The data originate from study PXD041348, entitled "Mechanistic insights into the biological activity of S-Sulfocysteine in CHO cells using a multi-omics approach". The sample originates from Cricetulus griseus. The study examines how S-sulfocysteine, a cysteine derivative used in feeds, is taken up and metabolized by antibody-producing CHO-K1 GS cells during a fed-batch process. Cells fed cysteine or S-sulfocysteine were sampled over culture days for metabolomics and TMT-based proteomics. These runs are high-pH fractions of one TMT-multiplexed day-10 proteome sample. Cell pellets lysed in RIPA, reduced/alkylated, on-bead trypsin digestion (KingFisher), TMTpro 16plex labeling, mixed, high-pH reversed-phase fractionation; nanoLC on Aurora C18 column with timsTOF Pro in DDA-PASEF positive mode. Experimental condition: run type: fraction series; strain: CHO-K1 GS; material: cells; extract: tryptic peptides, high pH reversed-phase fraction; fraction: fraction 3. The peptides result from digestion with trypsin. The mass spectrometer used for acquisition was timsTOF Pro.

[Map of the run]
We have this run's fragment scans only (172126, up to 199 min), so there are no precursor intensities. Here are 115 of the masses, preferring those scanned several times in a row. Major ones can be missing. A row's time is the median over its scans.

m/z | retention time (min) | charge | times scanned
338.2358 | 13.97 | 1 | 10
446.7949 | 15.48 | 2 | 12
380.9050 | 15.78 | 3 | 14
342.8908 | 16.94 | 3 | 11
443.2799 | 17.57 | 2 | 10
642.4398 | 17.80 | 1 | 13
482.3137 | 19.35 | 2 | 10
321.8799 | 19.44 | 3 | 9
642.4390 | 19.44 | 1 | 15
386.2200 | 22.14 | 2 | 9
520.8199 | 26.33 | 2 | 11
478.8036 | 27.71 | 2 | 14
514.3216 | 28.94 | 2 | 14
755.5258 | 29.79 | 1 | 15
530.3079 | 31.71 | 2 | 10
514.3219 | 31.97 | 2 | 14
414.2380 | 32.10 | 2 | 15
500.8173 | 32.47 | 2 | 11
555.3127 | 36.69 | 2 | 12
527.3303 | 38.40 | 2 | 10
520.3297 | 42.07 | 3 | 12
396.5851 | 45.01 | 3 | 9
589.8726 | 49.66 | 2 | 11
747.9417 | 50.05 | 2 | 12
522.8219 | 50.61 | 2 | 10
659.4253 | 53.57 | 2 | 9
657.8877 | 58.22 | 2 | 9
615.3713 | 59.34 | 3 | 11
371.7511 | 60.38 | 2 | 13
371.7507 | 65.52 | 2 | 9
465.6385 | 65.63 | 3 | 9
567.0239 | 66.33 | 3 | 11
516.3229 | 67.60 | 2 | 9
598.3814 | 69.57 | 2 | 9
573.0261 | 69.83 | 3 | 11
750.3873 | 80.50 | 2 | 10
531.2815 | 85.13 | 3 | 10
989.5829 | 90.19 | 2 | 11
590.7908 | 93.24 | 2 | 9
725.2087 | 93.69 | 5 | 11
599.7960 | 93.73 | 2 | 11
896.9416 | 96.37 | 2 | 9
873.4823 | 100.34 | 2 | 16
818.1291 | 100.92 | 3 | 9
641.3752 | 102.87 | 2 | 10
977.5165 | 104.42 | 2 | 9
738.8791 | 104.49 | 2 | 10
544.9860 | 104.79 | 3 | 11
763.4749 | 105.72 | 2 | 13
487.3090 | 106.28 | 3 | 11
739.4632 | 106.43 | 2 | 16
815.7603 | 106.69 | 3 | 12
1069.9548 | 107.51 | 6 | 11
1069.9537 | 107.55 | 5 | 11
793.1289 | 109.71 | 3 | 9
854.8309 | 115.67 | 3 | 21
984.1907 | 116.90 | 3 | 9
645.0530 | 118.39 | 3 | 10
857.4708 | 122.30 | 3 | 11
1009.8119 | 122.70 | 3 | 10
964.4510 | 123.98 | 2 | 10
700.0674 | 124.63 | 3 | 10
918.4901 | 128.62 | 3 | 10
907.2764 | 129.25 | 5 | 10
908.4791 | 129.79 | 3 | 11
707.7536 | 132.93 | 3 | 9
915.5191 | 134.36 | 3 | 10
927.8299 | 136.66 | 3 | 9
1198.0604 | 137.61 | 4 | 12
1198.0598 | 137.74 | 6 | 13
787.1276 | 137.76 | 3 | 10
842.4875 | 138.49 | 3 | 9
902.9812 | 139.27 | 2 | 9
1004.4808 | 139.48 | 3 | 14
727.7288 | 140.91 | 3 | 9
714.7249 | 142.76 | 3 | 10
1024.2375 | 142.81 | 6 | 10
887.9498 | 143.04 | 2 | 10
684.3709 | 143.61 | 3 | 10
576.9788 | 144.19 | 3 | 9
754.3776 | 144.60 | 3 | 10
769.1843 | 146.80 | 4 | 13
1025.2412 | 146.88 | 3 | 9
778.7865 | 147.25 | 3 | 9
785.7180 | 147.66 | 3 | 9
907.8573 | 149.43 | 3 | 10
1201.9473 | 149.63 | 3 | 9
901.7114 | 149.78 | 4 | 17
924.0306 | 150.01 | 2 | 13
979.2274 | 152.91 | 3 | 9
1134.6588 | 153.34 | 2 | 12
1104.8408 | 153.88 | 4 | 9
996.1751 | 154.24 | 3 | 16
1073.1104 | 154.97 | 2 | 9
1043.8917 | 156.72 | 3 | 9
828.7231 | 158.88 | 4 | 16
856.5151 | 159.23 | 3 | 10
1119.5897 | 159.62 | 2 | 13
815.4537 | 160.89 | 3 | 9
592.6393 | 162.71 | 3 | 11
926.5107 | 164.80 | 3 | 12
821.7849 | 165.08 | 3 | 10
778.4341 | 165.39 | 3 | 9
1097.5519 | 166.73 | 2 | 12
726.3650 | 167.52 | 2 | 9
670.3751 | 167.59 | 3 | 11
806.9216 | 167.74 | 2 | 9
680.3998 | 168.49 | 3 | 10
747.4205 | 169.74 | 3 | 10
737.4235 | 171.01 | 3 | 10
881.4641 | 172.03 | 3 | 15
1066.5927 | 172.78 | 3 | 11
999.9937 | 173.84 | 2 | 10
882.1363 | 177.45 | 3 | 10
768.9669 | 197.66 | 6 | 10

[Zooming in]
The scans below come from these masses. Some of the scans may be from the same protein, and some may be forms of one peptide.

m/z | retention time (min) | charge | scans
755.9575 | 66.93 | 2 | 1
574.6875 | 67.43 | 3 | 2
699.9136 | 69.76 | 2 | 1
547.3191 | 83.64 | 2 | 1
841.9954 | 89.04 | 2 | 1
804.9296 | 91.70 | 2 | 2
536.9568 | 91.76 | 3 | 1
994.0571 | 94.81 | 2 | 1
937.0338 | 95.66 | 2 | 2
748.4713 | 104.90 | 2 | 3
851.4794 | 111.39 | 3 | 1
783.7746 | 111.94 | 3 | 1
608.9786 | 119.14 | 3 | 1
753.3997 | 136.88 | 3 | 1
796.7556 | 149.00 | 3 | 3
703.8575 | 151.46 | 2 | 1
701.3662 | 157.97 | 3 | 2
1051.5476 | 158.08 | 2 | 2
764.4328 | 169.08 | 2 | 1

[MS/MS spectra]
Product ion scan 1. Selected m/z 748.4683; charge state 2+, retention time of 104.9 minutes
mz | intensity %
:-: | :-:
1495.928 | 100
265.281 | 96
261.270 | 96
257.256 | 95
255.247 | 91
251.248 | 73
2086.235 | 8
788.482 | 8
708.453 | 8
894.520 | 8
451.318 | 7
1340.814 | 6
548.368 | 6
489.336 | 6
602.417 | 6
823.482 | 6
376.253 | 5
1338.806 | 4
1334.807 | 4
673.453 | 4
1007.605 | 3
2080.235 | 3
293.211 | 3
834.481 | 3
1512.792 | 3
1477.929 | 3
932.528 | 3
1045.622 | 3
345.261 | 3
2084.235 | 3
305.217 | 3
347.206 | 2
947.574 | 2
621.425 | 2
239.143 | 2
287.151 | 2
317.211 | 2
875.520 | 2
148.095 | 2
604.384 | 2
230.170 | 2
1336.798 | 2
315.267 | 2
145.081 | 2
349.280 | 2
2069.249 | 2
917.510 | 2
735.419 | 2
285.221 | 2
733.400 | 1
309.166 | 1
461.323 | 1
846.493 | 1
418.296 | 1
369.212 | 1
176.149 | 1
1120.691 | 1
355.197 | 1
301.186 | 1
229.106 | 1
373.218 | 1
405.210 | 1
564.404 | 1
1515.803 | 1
Assignments: 451.318 (y1 +K(tmtpro)), 564.404 (y2 +L), 621.425 (y3 +G), 708.453 (y4 +S), 823.482 (y5 +D), 894.520 (y6 +A), 1007.605 (y7 +I), 1120.691 (y8 +L), 376.253 (b1 +(tmtpro)-A), 489.336 (b2 +L), 602.417 (b3 +I), 673.453 (b4 +A), 788.482 (b5 +D), 875.520 (b6 +S), 932.528 (b7 +G), 1045.622 (b8 +L), 1495.928 (precursor)
Peptide matches:
1) (tmtpro)-ALIADSGLK(tmtpro) [90%]
Protein: Succinate--CoA ligase [ADP-forming] subunit beta, mitochondrial (Sucla2, A0A3L7GQL3)

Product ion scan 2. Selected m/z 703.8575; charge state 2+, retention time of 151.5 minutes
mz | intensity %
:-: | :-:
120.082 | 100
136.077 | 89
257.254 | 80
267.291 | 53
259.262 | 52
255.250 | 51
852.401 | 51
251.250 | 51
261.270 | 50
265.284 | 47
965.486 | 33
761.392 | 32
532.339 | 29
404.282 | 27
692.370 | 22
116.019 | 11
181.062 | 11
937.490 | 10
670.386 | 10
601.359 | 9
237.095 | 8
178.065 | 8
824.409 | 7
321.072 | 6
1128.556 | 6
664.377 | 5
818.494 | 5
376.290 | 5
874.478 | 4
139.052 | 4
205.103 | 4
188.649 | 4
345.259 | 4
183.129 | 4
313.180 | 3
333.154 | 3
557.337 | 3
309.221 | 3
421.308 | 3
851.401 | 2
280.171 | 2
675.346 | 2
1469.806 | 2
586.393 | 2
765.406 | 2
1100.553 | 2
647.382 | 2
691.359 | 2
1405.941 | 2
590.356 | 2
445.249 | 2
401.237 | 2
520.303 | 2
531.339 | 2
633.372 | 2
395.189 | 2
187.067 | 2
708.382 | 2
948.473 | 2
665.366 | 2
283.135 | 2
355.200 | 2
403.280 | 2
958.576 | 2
Assignments: 404.282 (b1 +(tmtpro)-V), 532.339 (b2 +Q), 692.370 (b3 +C(cam)), 852.401 (b4 +C(cam)), 965.486 (b5 +L), 1128.556 (b6 +Y), 675.346 (b3-NH3), 376.290 (a1), 664.377 (a3), 824.409 (a4), 937.490 (a5), 1100.553 (a6), 120.082 (immonium F), 136.077 (immonium Y)
Peptide matches:
1) (tmtpro)-VQC(cam)C(cam)LYFI [95%]
Protein: Septin-7 (H671_4g12516, A0A061I6G9)

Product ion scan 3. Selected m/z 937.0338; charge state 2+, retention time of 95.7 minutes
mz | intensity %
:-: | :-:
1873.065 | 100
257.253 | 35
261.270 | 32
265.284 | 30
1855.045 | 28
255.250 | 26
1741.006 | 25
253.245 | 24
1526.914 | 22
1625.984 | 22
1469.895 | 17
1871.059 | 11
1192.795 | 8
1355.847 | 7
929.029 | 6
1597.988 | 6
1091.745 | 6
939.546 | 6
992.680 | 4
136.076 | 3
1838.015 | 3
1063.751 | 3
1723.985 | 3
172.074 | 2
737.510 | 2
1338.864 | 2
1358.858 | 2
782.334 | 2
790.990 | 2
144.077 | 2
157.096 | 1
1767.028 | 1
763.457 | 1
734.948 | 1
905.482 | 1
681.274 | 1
Assignments: 681.274 (y6), 782.334 (y7 +T), 737.510 (b1 +(tmtpro)-K(tmtpro)), 992.680 (b4 +LAA), 1091.745 (b5 +V), 1192.795 (b6 +T), 1355.847 (b7 +Y), 1469.895 (b8 +N), 1526.914 (b9 +G), 1625.984 (b10 +V), 1741.006 (b11 +D), 1723.985 (b11-NH3), 1063.751 (a5), 1597.988 (a10), 1873.065 (precursor), 136.076 (immonium Y)
Peptide matches:
1) (tmtpro)-K(tmtpro)LAAVTYNGVDN [99%]
Protein: Septin-7 (H671_4g12516, A0A061I6G9)

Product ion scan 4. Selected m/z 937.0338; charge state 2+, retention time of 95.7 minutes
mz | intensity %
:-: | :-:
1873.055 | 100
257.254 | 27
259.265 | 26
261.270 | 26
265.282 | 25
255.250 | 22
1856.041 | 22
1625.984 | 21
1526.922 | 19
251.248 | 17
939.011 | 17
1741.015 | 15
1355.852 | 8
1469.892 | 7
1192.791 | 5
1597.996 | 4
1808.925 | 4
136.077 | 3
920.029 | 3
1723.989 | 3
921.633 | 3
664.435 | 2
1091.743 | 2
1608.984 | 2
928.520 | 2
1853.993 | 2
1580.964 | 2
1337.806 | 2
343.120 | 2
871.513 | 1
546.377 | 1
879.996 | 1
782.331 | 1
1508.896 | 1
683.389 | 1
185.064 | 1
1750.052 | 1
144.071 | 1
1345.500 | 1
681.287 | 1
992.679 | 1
Same precursor as scan 3 and at about the same time. Recurring here: scan 3's b6, b7, b8, b9, b10, b11, y6 and y7.
Assignments: 681.287 (y6), 782.331 (y7 +T), 921.633 (b3 +(tmtpro)-K(tmtpro)LA), 992.679 (b4 +A), 1091.743 (b5 +V), 1192.791 (b6 +T), 1355.852 (b7 +Y), 1469.892 (b8 +N), 1526.922 (b9 +G), 1625.984 (b10 +V), 1741.015 (b11 +D), 1508.896 (b9-H2O), 1723.989 (b11-NH3), 1597.996 (a10), 928.520 (precursor-NH3 2+), 1873.055 (precursor), 136.077 (immonium Y)
Peptide matches:
1) (tmtpro)-K(tmtpro)LAAVTYNGVDN [99%]
Protein: Septin-7 (H671_4g12516, A0A061I6G9)

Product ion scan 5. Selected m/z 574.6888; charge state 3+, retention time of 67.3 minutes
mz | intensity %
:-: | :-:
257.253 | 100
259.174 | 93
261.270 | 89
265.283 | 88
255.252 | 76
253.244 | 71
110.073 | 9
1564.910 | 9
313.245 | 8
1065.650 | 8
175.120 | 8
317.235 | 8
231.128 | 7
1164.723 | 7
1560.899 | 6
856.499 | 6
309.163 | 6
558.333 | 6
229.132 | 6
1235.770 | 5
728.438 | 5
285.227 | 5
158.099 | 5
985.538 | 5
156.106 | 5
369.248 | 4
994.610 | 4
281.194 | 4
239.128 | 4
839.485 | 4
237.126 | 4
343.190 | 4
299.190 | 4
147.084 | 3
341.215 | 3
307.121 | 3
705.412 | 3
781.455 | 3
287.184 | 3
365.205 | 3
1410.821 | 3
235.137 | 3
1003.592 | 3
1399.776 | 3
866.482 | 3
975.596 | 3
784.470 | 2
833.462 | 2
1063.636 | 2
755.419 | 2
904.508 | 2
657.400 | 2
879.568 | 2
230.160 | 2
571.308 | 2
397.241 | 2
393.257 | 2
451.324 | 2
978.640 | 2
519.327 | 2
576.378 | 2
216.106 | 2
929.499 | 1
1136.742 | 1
Assignments: 175.120 (y1 +R), 558.333 (y5), 657.400 (y6 +V), 728.438 (y7 +A), 856.499 (y8 +Q), 985.538 (y9 +E), 994.610 (b3 +(tmtpro)-K(tmtpro)EQ), 1065.650 (b4 +A), 1164.723 (b5 +V), 1235.770 (b6 +A)
Peptide matches:
1) (tmtpro)-K(tmtpro)EQAVALAQR [90%]
Protein: Succinate--CoA ligase [ADP-forming] subunit beta, mitochondrial (Sucla2, A0A3L7GQL3)

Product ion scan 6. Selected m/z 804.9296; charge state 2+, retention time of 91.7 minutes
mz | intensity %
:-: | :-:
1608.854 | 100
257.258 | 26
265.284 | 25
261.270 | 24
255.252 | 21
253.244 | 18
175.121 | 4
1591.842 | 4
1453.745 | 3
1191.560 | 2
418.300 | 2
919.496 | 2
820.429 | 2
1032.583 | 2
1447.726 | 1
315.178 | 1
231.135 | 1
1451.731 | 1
Assignments: 175.121 (y1 +R), 1191.560 (y9), 418.300 (b1 +(tmtpro)-I), 820.429 (b4 +C(cam)NQ), 919.496 (b5 +V), 1032.583 (b6 +L), 1608.854 (precursor)
Peptide matches:
1) (tmtpro)-IC(cam)NQVLIC(cam)ER [90%]
Protein: Succinate--CoA ligase [ADP-forming] subunit beta, mitochondrial (Sucla2, A0A3L7GQL3)

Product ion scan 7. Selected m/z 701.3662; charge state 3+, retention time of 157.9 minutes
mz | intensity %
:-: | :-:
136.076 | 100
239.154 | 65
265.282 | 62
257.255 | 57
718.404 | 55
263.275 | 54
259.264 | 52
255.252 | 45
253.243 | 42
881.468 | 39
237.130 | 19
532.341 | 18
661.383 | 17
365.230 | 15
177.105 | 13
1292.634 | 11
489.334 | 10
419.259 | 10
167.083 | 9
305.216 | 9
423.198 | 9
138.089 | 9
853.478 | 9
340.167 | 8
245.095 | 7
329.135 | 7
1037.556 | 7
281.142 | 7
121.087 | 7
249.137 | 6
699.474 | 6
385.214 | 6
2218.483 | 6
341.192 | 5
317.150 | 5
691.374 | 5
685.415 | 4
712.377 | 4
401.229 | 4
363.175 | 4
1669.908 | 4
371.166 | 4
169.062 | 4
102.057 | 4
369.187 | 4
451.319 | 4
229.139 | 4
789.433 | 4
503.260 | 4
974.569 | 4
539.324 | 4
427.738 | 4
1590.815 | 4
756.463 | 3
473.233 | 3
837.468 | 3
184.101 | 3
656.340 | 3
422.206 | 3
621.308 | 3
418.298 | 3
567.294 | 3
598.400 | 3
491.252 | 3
Assignments: 419.259 (b1 +(tmtpro)-N), 532.341 (b2 +L), 661.383 (b3 +E), 718.404 (b4 +G), 881.468 (b5 +Y), 1037.556 (b7 +VG), 853.478 (a5), 136.076 (immonium Y), 305.216 (cleaved tag)
Peptide matches:
1) (tmtpro)-NLEGYVGFANLPNQVY [55%]
Protein: Septin-7 (H671_4g12516, A0A061I6G9), if the peptide is right

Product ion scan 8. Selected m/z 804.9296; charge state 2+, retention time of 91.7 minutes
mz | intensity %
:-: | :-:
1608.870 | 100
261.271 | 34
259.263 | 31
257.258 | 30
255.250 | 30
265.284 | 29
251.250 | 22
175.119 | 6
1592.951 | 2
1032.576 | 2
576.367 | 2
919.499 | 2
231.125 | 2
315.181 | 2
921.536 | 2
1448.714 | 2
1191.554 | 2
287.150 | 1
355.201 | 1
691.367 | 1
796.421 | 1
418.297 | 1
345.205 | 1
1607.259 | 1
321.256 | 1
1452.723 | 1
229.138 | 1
Same precursor as scan 6 and at about the same time. Shared peaks include that scan's b1, b5, b6, y1 and y9.
Assignments: 175.119 (y1 +R), 1191.554 (y9), 418.297 (b1 +(tmtpro)-I), 919.499 (b5), 1032.576 (b6 +L), 796.421 (precursor-NH3 2+)
Peptide matches:
1) (tmtpro)-IC(cam)NQVLIC(cam)ER [90%]
Protein: Succinate--CoA ligase [ADP-forming] subunit beta, mitochondrial (Sucla2, A0A3L7GQL3)

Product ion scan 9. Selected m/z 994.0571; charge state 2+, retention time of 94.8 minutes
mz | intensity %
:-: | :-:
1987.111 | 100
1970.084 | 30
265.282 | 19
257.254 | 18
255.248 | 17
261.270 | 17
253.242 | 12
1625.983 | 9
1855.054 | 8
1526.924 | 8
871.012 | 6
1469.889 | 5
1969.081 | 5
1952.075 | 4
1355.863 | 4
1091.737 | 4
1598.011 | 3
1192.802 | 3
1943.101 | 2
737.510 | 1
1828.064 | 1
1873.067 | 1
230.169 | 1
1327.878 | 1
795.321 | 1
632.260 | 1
Relative to scan 3, this peptide measures about 114.05 Da heavier. Recurring here: scan 3's b1, b5, b6, b7, b8, b9 and b10. Shifted by that mass: scan 3's b11 to 1855.054 (b12 here), y6 to 795.321 (y7 here).
Assignments: 632.260 (y6), 795.321 (y7 +Y), 737.510 (b1 +(tmtpro)-K(tmtpro)), 1091.737 (b5), 1192.802 (b6 +T), 1355.863 (b7 +Y), 1469.889 (b8 +N), 1526.924 (b9 +G), 1625.983 (b10 +V), 871.012 (b11 2+ +D), 1855.054 (b12 +N), 1987.111 (precursor)
Peptide matches:
1) (tmtpro)-K(tmtpro)LAAVTYNGVDNN [99%]
Protein: Septin-7 (H671_4g12516, A0A061I6G9)

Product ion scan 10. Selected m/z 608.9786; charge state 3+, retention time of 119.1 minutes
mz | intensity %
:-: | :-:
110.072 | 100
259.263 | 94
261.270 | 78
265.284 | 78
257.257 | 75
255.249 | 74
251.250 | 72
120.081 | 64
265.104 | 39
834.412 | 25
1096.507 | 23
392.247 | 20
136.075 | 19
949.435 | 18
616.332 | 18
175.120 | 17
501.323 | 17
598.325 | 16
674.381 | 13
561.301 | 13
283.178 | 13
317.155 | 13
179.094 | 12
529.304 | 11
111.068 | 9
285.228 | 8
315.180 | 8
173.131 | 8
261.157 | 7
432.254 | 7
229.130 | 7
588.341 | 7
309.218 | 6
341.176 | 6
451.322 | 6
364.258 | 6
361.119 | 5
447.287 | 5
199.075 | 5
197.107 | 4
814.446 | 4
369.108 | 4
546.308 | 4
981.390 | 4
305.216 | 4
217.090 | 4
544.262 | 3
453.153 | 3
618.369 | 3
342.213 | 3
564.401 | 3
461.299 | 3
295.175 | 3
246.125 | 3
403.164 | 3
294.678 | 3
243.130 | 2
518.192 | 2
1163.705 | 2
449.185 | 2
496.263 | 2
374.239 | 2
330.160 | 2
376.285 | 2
Assignments: 175.120 (y1 +R), 432.254 (y4 +SAV), 561.301 (y5 +E), 674.381 (y6 +L), 834.412 (y7 +C(cam)), 949.435 (y8 +D), 1096.507 (y9 +F), 392.247 (b1 +(tmtpro)-S), 529.304 (b2 +H), 616.332 (b3 +S), 496.263 (b6 2+ +IFD), 544.262 (y5-NH3), 598.325 (b3-H2O), 364.258 (a1), 588.341 (a3), 403.164 (internal-C(cam)LE), 518.192 (internal-DC(cam)LE), 110.072 (immonium H), 120.081 (immonium F), 305.216 (cleaved tag)
Peptide matches:
1) (tmtpro)-SHSIFDC(cam)LESAVR [99%]
Protein: U5 small nuclear ribonucleoprotein TSSC4 (Tssc4, A0A9J7FSW6)

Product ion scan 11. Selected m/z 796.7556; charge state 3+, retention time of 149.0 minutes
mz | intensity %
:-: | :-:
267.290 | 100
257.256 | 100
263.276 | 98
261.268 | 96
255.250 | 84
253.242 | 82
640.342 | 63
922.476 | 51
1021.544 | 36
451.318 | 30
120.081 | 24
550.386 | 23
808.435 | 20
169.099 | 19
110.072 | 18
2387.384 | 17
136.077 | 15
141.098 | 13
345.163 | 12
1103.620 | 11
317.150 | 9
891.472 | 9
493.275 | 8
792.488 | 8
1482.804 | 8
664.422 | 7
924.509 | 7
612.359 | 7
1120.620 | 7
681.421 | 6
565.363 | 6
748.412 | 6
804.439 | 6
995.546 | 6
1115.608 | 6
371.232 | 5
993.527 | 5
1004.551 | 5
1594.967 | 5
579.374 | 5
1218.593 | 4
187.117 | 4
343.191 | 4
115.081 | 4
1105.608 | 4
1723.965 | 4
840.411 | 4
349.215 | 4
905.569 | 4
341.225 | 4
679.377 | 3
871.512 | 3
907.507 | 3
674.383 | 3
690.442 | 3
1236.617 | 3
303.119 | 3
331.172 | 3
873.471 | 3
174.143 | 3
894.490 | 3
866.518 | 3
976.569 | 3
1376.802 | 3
Assignments: 451.318 (y1 +K(tmtpro)), 550.386 (y2 +V), 681.421 (y3 +M), 924.509 (y5 +EN), 995.546 (y6 +A), 493.275 (b2 +(tmtpro)-MG), 640.342 (b3 +F), 808.435 (b5 +PA), 922.476 (b6 +N), 1021.544 (b7 +V), 1120.620 (b8 +V), 120.081 (immonium F)
Peptide matches:
1) (tmtpro)-MGFPANVVDSAAENMVK(tmtpro) [99%]
Protein: Succinate--CoA ligase [ADP-forming] subunit beta, mitochondrial (Sucla2, A0A3L7GQL3)
Another precursor seems to contribute: (tmtpro)-GLDVDSLVIEHIQVNK(tmtpro)/3 at m/z 796.47, with 565.363 (y2), 792.488 (y4), 804.439 (b5), 891.472 (b6), 905.569 (y5), 1004.551 (b7), 1103.620 (b8), 1482.804 (b11)

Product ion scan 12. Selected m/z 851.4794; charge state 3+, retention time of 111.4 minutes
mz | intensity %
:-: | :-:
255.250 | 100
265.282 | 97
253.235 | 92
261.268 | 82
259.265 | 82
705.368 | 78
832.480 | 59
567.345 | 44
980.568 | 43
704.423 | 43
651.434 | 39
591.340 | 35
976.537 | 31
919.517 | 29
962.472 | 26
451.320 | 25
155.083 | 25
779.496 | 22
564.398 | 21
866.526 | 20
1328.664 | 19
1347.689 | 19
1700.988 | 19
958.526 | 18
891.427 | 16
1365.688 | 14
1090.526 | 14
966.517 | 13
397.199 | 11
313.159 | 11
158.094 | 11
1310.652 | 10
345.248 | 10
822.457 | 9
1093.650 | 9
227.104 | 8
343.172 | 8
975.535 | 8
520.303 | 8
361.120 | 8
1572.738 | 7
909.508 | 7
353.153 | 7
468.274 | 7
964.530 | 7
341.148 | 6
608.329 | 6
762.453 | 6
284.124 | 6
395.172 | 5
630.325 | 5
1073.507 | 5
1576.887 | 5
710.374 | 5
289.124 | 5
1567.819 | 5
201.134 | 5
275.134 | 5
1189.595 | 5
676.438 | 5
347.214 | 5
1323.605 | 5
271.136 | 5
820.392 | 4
Assignments: 451.320 (y1 +K(tmtpro)), 564.398 (y2 +L), 651.434 (y3 +S), 779.496 (y4 +Q), 866.526 (y5 +S), 980.568 (y6 +N), 1093.650 (y7 +I), 1576.887 (y12), 520.303 (b2 +(tmtpro)-TN), 591.340 (b3 +A), 704.423 (b4 +I), 832.480 (b5 +Q), 919.517 (b6 +S), 976.537 (b7 +G), 958.526 (b7-H2O), 1328.664 (b11-H2O), 284.124 (internal-GPE)
Peptide matches:
1) (tmtpro)-TNAIQSGPEGSLINSQSLK(tmtpro) [99%]
Protein: Volume-regulated anion channel subunit LRRC8C (Lrrc8c, A0A9J7GC59)
Another precursor seems to contribute: (tmtpro)-YVPGTSGPSNTVQAADPFTGAGR/3 at m/z 852.10, with 567.345 (b2), 705.368 (y7), 820.392 (y8), 891.427 (y9), 962.472 (y10), 966.517 (b7), 1090.526 (y11), 1189.595 (y12), 1365.688 (b11)

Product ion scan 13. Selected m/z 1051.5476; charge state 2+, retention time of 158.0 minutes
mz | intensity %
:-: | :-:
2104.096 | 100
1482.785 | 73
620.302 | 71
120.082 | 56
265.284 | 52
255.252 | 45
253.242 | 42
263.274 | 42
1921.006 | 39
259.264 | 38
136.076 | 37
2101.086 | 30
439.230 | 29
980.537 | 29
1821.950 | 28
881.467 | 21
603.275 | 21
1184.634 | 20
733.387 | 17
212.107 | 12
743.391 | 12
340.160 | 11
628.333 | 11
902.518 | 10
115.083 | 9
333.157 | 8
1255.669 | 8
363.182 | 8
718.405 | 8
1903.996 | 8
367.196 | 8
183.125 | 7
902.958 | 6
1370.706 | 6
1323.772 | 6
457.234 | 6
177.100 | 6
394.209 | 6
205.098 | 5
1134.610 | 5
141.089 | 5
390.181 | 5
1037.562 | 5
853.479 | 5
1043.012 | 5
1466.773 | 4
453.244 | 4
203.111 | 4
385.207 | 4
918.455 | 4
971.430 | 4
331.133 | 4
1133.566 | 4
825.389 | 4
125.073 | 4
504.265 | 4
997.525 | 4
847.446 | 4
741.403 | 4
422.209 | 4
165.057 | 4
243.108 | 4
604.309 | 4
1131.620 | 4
Assignments: 620.302 (y5), 733.387 (y6 +L), 847.446 (y7 +N), 918.455 (y8 +A), 718.405 (b4), 881.467 (b5 +Y), 980.537 (b6 +V), 1037.562 (b7 +G), 1184.634 (b8 +F), 1255.669 (b9 +A), 1482.785 (b11 +NL), 1821.950 (b14 +PNQ), 1921.006 (b15 +V), 603.275 (y5-NH3), 1903.996 (b15-NH3), 853.479 (a5), 205.098 (internal-GF), 243.108 (internal-NQ), 333.157 (internal-FAN), 340.160 (internal-PNQ), 439.230 (internal-NLPN), 453.244 (internal-LPNQ), 120.082 (immonium F), 136.076 (immonium Y)
Peptide matches:
1) (tmtpro)-NLEGYVGFANLPNQVY [99%]
Protein: Septin-7 (H671_4g12516, A0A061I6G9)

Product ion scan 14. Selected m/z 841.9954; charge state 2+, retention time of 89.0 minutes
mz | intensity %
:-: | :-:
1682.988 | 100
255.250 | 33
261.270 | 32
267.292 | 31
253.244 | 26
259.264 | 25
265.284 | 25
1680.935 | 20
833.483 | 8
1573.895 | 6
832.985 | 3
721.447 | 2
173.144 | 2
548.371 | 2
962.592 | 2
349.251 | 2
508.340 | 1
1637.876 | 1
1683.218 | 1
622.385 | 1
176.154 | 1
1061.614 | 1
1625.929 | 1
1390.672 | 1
Assignments: 508.340 (y2 +GK(tmtpro)), 622.385 (y3 +N), 721.447 (y4 +V), 1061.614 (b7), 832.985 (precursor-H2O 2+), 833.483 (precursor-NH3 2+), 1682.988 (precursor)
Peptide matches:
1) (tmtpro)-SNTIIEVNGK(tmtpro) [70%]
Protein: Septin-7 (H671_4g12516, A0A061I6G9), if the peptide is right

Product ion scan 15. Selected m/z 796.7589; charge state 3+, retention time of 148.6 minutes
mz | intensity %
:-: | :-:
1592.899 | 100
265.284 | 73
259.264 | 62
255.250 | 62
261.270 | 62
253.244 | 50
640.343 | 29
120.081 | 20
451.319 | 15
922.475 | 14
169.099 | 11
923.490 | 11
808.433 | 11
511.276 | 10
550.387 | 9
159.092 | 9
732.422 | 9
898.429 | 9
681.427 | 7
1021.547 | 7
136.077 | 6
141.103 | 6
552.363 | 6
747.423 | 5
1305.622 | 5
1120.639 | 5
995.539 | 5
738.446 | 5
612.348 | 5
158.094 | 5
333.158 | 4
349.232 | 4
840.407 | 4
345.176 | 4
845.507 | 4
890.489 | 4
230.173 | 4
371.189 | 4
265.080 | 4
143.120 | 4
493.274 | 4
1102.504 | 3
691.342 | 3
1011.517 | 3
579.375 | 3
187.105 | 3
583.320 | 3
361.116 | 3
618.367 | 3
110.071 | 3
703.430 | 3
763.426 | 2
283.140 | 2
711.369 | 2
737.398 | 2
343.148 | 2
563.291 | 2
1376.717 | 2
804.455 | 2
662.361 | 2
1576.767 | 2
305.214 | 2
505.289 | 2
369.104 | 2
Same precursor as scan 11 and at about the same time. The peaks in common include that scan's b2, b3, b5, b6, b7, y1, y2 and y3.
Assignments: 451.319 (y1 +K(tmtpro)), 550.387 (y2 +V), 681.427 (y3 +M), 493.274 (b2 +(tmtpro)-MG), 640.343 (b3 +F), 737.398 (b4 +P), 808.433 (b5 +A), 922.475 (b6 +N), 1021.547 (b7 +V), 1576.767 (b13-NH3), 612.348 (a3), 120.081 (immonium F), 305.214 (cleaved tag)
Peptide matches:
1) (tmtpro)-MGFPANVVDSAAENMVK(tmtpro) [99%]
Protein: Succinate--CoA ligase [ADP-forming] subunit beta, mitochondrial (Sucla2, A0A3L7GQL3)

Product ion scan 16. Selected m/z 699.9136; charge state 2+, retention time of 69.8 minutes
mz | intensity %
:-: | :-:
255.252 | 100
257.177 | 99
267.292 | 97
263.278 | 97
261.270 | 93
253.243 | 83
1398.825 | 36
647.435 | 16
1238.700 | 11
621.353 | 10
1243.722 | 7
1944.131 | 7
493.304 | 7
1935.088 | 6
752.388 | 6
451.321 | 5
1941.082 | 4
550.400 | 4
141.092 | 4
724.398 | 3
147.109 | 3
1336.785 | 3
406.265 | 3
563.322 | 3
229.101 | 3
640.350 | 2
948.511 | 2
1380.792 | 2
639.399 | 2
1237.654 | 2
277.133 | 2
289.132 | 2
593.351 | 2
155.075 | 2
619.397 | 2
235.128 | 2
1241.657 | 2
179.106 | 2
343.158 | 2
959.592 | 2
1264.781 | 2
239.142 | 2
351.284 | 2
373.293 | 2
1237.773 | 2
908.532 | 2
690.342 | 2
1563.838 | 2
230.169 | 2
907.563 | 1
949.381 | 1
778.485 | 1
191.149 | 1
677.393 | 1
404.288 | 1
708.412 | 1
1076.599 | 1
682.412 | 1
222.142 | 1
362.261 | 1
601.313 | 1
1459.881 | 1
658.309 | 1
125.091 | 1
Assignments: 451.321 (y1 +K(tmtpro)), 647.435 (y3 +PV), 778.485 (y4 +M), 406.265 (b1 +(tmtpro)-T), 493.304 (b2 +S), 621.353 (b3 +Q), 752.388 (b4 +M), 948.511 (b6 +PV), 593.351 (a3), 724.398 (a4), 1398.825 (precursor)
Peptide matches:
1) (tmtpro)-TSQMPVK(tmtpro) [90%]
Protein: 3-phosphoinositide-dependent protein kinase 1 (H671_7g18417, A0A061HXS2)

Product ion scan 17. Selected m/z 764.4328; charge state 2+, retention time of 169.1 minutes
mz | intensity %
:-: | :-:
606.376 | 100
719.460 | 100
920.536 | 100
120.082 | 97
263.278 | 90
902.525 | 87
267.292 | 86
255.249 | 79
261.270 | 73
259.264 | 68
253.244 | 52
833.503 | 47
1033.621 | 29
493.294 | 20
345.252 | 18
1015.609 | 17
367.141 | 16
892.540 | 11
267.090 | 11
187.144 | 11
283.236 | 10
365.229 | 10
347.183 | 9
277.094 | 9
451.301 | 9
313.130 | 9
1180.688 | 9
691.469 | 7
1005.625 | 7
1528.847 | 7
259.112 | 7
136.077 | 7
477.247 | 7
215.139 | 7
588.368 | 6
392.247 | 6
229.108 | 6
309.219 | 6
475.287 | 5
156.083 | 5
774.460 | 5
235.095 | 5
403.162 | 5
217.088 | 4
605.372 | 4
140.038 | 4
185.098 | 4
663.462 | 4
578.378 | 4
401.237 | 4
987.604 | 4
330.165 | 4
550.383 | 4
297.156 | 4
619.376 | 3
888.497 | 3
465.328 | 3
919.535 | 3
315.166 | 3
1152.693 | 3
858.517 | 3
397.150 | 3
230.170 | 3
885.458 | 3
Assignments: 235.095 (y2 +TD), 392.247 (b1 +(tmtpro)-S), 493.294 (b2 +T), 606.376 (b3 +L), 719.460 (b4 +I), 833.503 (b5 +N), 920.536 (b6 +S), 1033.621 (b7 +L), 1180.688 (b8 +F), 330.165 (y3-H2O), 475.287 (b2-H2O), 588.368 (b3-H2O), 902.525 (b6-H2O), 1015.609 (b7-H2O), 578.378 (a3), 691.469 (a4), 892.540 (a6), 1005.625 (a7), 1152.693 (a8), 187.144 (internal-TL-CO), 215.139 (internal-TL), 297.156 (internal-INS-H2O), 315.166 (internal-INS), 120.082 (immonium F)
Peptide matches:
1) (tmtpro)-STLINSLFLTD [99%]
Protein: Septin-7 (H671_4g12516, A0A061I6G9)

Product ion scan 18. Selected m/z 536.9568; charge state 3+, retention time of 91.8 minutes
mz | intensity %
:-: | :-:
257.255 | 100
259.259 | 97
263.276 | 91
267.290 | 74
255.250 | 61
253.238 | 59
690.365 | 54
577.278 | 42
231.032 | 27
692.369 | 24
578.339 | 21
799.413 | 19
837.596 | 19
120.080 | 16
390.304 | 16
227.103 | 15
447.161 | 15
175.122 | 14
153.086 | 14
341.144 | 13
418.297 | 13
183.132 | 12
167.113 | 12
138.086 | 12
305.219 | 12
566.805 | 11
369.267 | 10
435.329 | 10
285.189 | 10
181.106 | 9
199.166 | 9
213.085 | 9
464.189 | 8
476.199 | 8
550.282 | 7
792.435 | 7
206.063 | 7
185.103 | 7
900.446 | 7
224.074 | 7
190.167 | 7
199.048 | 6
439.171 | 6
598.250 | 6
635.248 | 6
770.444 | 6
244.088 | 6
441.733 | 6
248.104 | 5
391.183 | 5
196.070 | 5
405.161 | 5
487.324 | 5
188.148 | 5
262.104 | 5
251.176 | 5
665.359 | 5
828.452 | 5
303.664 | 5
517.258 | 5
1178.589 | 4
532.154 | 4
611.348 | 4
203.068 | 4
Assignments: 175.122 (y1 +R), 464.189 (y3 +C(cam)E), 577.278 (y4 +I), 690.365 (y5 +L), 418.297 (b1 +(tmtpro)-I), 578.339 (b2 +C(cam)), 692.369 (b3 +N), 447.161 (y3-NH3), 900.446 (y7-NH3), 390.304 (a1)
Peptide matches:
1) (tmtpro)-IC(cam)NQVLIC(cam)ER [99%]
Protein: Succinate--CoA ligase [ADP-forming] subunit beta, mitochondrial (Sucla2, A0A3L7GQL3)

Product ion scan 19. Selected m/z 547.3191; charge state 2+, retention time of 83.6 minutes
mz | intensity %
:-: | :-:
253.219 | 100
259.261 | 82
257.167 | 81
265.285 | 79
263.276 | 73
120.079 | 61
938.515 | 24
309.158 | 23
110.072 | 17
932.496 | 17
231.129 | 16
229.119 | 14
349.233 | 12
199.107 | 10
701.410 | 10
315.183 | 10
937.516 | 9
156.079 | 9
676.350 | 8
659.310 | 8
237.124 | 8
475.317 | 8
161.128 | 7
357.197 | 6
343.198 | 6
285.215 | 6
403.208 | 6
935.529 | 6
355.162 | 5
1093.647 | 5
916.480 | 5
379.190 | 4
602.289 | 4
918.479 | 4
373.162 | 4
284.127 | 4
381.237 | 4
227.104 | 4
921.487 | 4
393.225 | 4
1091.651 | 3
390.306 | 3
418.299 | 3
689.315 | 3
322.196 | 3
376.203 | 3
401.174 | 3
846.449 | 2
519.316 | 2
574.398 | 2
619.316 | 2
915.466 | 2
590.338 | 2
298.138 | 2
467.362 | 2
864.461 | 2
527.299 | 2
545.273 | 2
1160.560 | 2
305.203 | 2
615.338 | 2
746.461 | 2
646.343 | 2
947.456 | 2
Assignments: 393.225 (y3 +AFR), 619.316 (y5 +PE), 676.350 (y6 +G), 418.299 (b1 +(tmtpro)-L), 475.317 (b2 +G), 701.410 (b4 +PE), 376.203 (y3-NH3), 602.289 (y5-NH3), 659.310 (y6-NH3), 390.306 (a1), 120.079 (immonium F)
Peptide matches:
1) (tmtpro)-LGPEAFR [35%]
2) (tmtpro)-IGPEAFR [35%]
I/L variants: identical fragment masses.
Protein: Toll-like receptor 5 (Tlr5, A0A061I2B2), if the peptide is right

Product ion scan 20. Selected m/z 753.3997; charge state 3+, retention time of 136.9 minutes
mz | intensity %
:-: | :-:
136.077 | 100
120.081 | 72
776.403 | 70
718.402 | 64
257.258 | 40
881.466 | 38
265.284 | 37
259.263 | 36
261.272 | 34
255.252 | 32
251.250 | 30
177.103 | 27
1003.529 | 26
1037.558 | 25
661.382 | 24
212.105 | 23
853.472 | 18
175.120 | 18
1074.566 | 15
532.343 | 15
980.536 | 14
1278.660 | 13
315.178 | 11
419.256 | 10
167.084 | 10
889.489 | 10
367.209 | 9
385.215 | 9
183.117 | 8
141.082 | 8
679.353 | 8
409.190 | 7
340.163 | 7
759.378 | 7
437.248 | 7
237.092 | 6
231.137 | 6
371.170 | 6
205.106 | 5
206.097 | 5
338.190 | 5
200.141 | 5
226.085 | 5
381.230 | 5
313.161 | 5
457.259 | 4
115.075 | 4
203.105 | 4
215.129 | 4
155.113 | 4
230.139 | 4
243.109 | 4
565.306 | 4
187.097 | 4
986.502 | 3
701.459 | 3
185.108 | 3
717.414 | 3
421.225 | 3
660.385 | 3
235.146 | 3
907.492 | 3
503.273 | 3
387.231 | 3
Relative to scan 13, the neutral mass is about 156.10 Da heavier. The peaks in common include that scan's b4, b5, b6 and b7. Shifted by that mass: that scan's y5 to 776.403 (y6 here), y6 to 889.489 (y7 here), y7 to 1003.529 (y8 here), y8 to 1074.566 (y9 here).
Assignments: 175.120 (y1 +R), 437.248 (y3 +VY), 565.306 (y4 +Q), 679.353 (y5 +N), 776.403 (y6 +P), 889.489 (y7 +L), 1003.529 (y8 +N), 1074.566 (y9 +A), 1278.660 (y11 +GF), 419.256 (b1 +(tmtpro)-N), 532.343 (b2 +L), 661.382 (b3 +E), 718.402 (b4 +G), 881.466 (b5 +Y), 980.536 (b6 +V), 1037.558 (b7 +G), 759.378 (y6-NH3), 986.502 (y8-NH3), 853.472 (a5), 243.109 (internal-NQ), 340.163 (internal-PNQ), 120.081 (immonium F), 136.077 (immonium Y)
Peptide matches:
1) (tmtpro)-NLEGYVGFANLPNQVYR [99%]
Protein: Septin-7 (H671_4g12516, A0A061I6G9)

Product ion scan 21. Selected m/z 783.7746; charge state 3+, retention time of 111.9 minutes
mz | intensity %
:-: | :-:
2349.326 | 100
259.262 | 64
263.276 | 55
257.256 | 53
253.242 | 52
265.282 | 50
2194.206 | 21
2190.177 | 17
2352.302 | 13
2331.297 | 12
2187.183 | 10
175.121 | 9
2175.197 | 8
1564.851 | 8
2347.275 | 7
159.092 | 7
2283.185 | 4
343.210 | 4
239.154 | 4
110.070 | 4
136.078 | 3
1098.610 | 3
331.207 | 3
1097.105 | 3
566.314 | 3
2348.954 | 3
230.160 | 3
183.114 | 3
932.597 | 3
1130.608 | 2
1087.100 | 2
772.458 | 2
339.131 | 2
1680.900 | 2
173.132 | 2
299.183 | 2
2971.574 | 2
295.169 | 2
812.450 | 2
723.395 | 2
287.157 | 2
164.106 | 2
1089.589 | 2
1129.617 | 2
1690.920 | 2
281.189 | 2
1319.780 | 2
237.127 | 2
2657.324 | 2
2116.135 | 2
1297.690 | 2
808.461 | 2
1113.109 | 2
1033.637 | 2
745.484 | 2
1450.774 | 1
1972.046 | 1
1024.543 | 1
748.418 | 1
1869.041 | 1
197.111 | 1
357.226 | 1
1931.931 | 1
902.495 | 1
Assignments: 175.121 (y1 +R), 932.597 (y5), 1033.637 (y6 +T), 902.495 (y12 2+), 1130.608 (b7), 2175.197 (b13), 723.395 (y9-NH3 2+), 2349.326 (precursor), 159.092 (immonium W)
Peptide matches:
1) (tmtpro)-QLNLNNEWTPDK(tmtpro)LR [90%]
Protein: Volume-regulated anion channel subunit LRRC8C (Lrrc8c, A0A9J7GC59)

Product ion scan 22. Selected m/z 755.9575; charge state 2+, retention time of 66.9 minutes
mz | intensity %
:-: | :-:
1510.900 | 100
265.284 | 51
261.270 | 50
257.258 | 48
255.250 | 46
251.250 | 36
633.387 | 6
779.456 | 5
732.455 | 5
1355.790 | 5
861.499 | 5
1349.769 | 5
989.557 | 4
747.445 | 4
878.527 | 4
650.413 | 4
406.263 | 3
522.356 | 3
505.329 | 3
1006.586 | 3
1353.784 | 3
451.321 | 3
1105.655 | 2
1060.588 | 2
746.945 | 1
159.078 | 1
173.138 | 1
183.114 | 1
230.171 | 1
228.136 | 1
Assignments: 451.321 (y1 +K(tmtpro)), 522.356 (y2 +A), 650.413 (y3 +Q), 779.456 (y4 +E), 878.527 (y5 +V), 1006.586 (y6 +Q), 1105.655 (y7 +V), 406.263 (b1 +(tmtpro)-T), 505.329 (b2 +V), 633.387 (b3 +Q), 732.455 (b4 +V), 861.499 (b5 +E), 989.557 (b6 +Q), 1060.588 (b7 +A), 746.945 (precursor-H2O 2+), 747.445 (precursor-NH3 2+), 1510.900 (precursor)
Peptide matches:
1) (tmtpro)-TVQVEQAK(tmtpro) [90%]
Protein: Septin-7 (H671_4g12516, A0A061I6G9)

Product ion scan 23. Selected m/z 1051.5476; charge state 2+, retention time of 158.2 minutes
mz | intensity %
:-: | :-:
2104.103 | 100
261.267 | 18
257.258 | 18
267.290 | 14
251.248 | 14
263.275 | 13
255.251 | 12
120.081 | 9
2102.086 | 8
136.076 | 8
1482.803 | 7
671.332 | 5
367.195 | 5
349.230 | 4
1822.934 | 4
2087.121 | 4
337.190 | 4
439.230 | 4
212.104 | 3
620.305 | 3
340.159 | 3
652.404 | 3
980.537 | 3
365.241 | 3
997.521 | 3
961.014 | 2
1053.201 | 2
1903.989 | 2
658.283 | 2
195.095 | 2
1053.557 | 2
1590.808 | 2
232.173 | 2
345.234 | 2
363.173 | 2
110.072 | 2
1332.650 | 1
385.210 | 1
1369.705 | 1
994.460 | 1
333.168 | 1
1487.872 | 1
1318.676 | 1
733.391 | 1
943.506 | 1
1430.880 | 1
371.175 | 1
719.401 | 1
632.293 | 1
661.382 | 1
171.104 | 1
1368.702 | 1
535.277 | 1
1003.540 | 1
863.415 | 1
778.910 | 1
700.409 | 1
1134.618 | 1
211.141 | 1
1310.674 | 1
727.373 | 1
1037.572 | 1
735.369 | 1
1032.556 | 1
The same precursor as scan 13 and at about the same time. Recurring here: scan 13's b6, b7, b11, y5 and y6.
Assignments: 620.305 (y5), 733.391 (y6 +L), 661.382 (b3 +(tmtpro)-NLE), 980.537 (b6 +GYV), 1037.572 (b7 +G), 1369.705 (b10 +FAN), 1482.803 (b11 +L), 1903.989 (b15-NH3), 2102.086 (precursor), 120.081 (immonium F), 136.076 (immonium Y)
Peptide matches:
1) (tmtpro)-NLEGYVGFANLPNQVY [80%]
Protein: Septin-7 (H671_4g12516, A0A061I6G9), if the peptide is right

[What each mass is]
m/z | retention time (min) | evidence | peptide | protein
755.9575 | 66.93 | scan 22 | (tmtpro)-TVQVEQAK(tmtpro) | Septin-7 (A0A061I6G9)
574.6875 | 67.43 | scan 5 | (tmtpro)-K(tmtpro)EQAVALAQR | Sucla2
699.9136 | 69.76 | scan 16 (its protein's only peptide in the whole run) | (tmtpro)-TSQMPVK(tmtpro) | 3-phosphoinositide-dependent protein kinase 1 (A0A061HXS2) (rests on one peptide)
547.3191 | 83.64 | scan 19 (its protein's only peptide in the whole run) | (tmtpro)-LGPEAFR (only a guess) | Tlr5, if the peptide is right (rests on one peptide)
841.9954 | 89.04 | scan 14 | (tmtpro)-SNTIIEVNGK(tmtpro) (uncertain) | Septin-7 (A0A061I6G9), if the peptide is right
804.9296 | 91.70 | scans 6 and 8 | (tmtpro)-IC(cam)NQVLIC(cam)ER | Sucla2
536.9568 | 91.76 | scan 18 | (tmtpro)-IC(cam)NQVLIC(cam)ER | Sucla2
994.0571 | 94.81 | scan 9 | (tmtpro)-K(tmtpro)LAAVTYNGVDNN | Septin-7 (A0A061I6G9)
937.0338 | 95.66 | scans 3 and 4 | (tmtpro)-K(tmtpro)LAAVTYNGVDN | Septin-7 (A0A061I6G9)
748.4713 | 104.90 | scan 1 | (tmtpro)-ALIADSGLK(tmtpro) | Sucla2
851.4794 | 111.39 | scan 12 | (tmtpro)-TNAIQSGPEGSLINSQSLK(tmtpro) | Lrrc8c
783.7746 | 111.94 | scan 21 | (tmtpro)-QLNLNNEWTPDK(tmtpro)LR | Lrrc8c
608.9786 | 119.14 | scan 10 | (tmtpro)-SHSIFDC(cam)LESAVR | Tssc4
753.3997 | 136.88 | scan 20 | (tmtpro)-NLEGYVGFANLPNQVYR | Septin-7 (A0A061I6G9)
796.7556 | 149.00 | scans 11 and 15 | (tmtpro)-MGFPANVVDSAAENMVK(tmtpro) | Sucla2
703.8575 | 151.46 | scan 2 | (tmtpro)-VQC(cam)C(cam)LYFI | Septin-7 (A0A061I6G9)
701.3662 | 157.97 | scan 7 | (tmtpro)-NLEGYVGFANLPNQVY (uncertain) | Septin-7 (A0A061I6G9), if the peptide is right
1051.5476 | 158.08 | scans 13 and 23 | (tmtpro)-NLEGYVGFANLPNQVY | Septin-7 (A0A061I6G9)
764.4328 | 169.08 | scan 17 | (tmtpro)-STLINSLFLTD | Septin-7 (A0A061I6G9)

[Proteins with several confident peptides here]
- Scans 1, 5, 6, 8, 11, 15 and 18: 4 peptides of Succinate--CoA ligase [ADP-forming] subunit beta, mitochondrial (Sucla2, A0A3L7GQL3). These scans cover residues 151-160, 216-242 and 418-426 of its 463 residues.
- Scans 2, 3, 4, 9, 13, 17, 20 and 22: 7 peptides of Septin-7 (H671_4g12516, A0A061I6G9). These scans cover residues 104-120, 142-152, 168-175, 236-243 and 391-403 of its 515 residues. Scans 7, 14 and 23 may belong here too.
- Scans 12 and 21: 2 peptides of Volume-regulated anion channel subunit LRRC8C (Lrrc8c, A0A9J7GC59). These scans cover residues 219-237 and 425-438 of its 826 residues.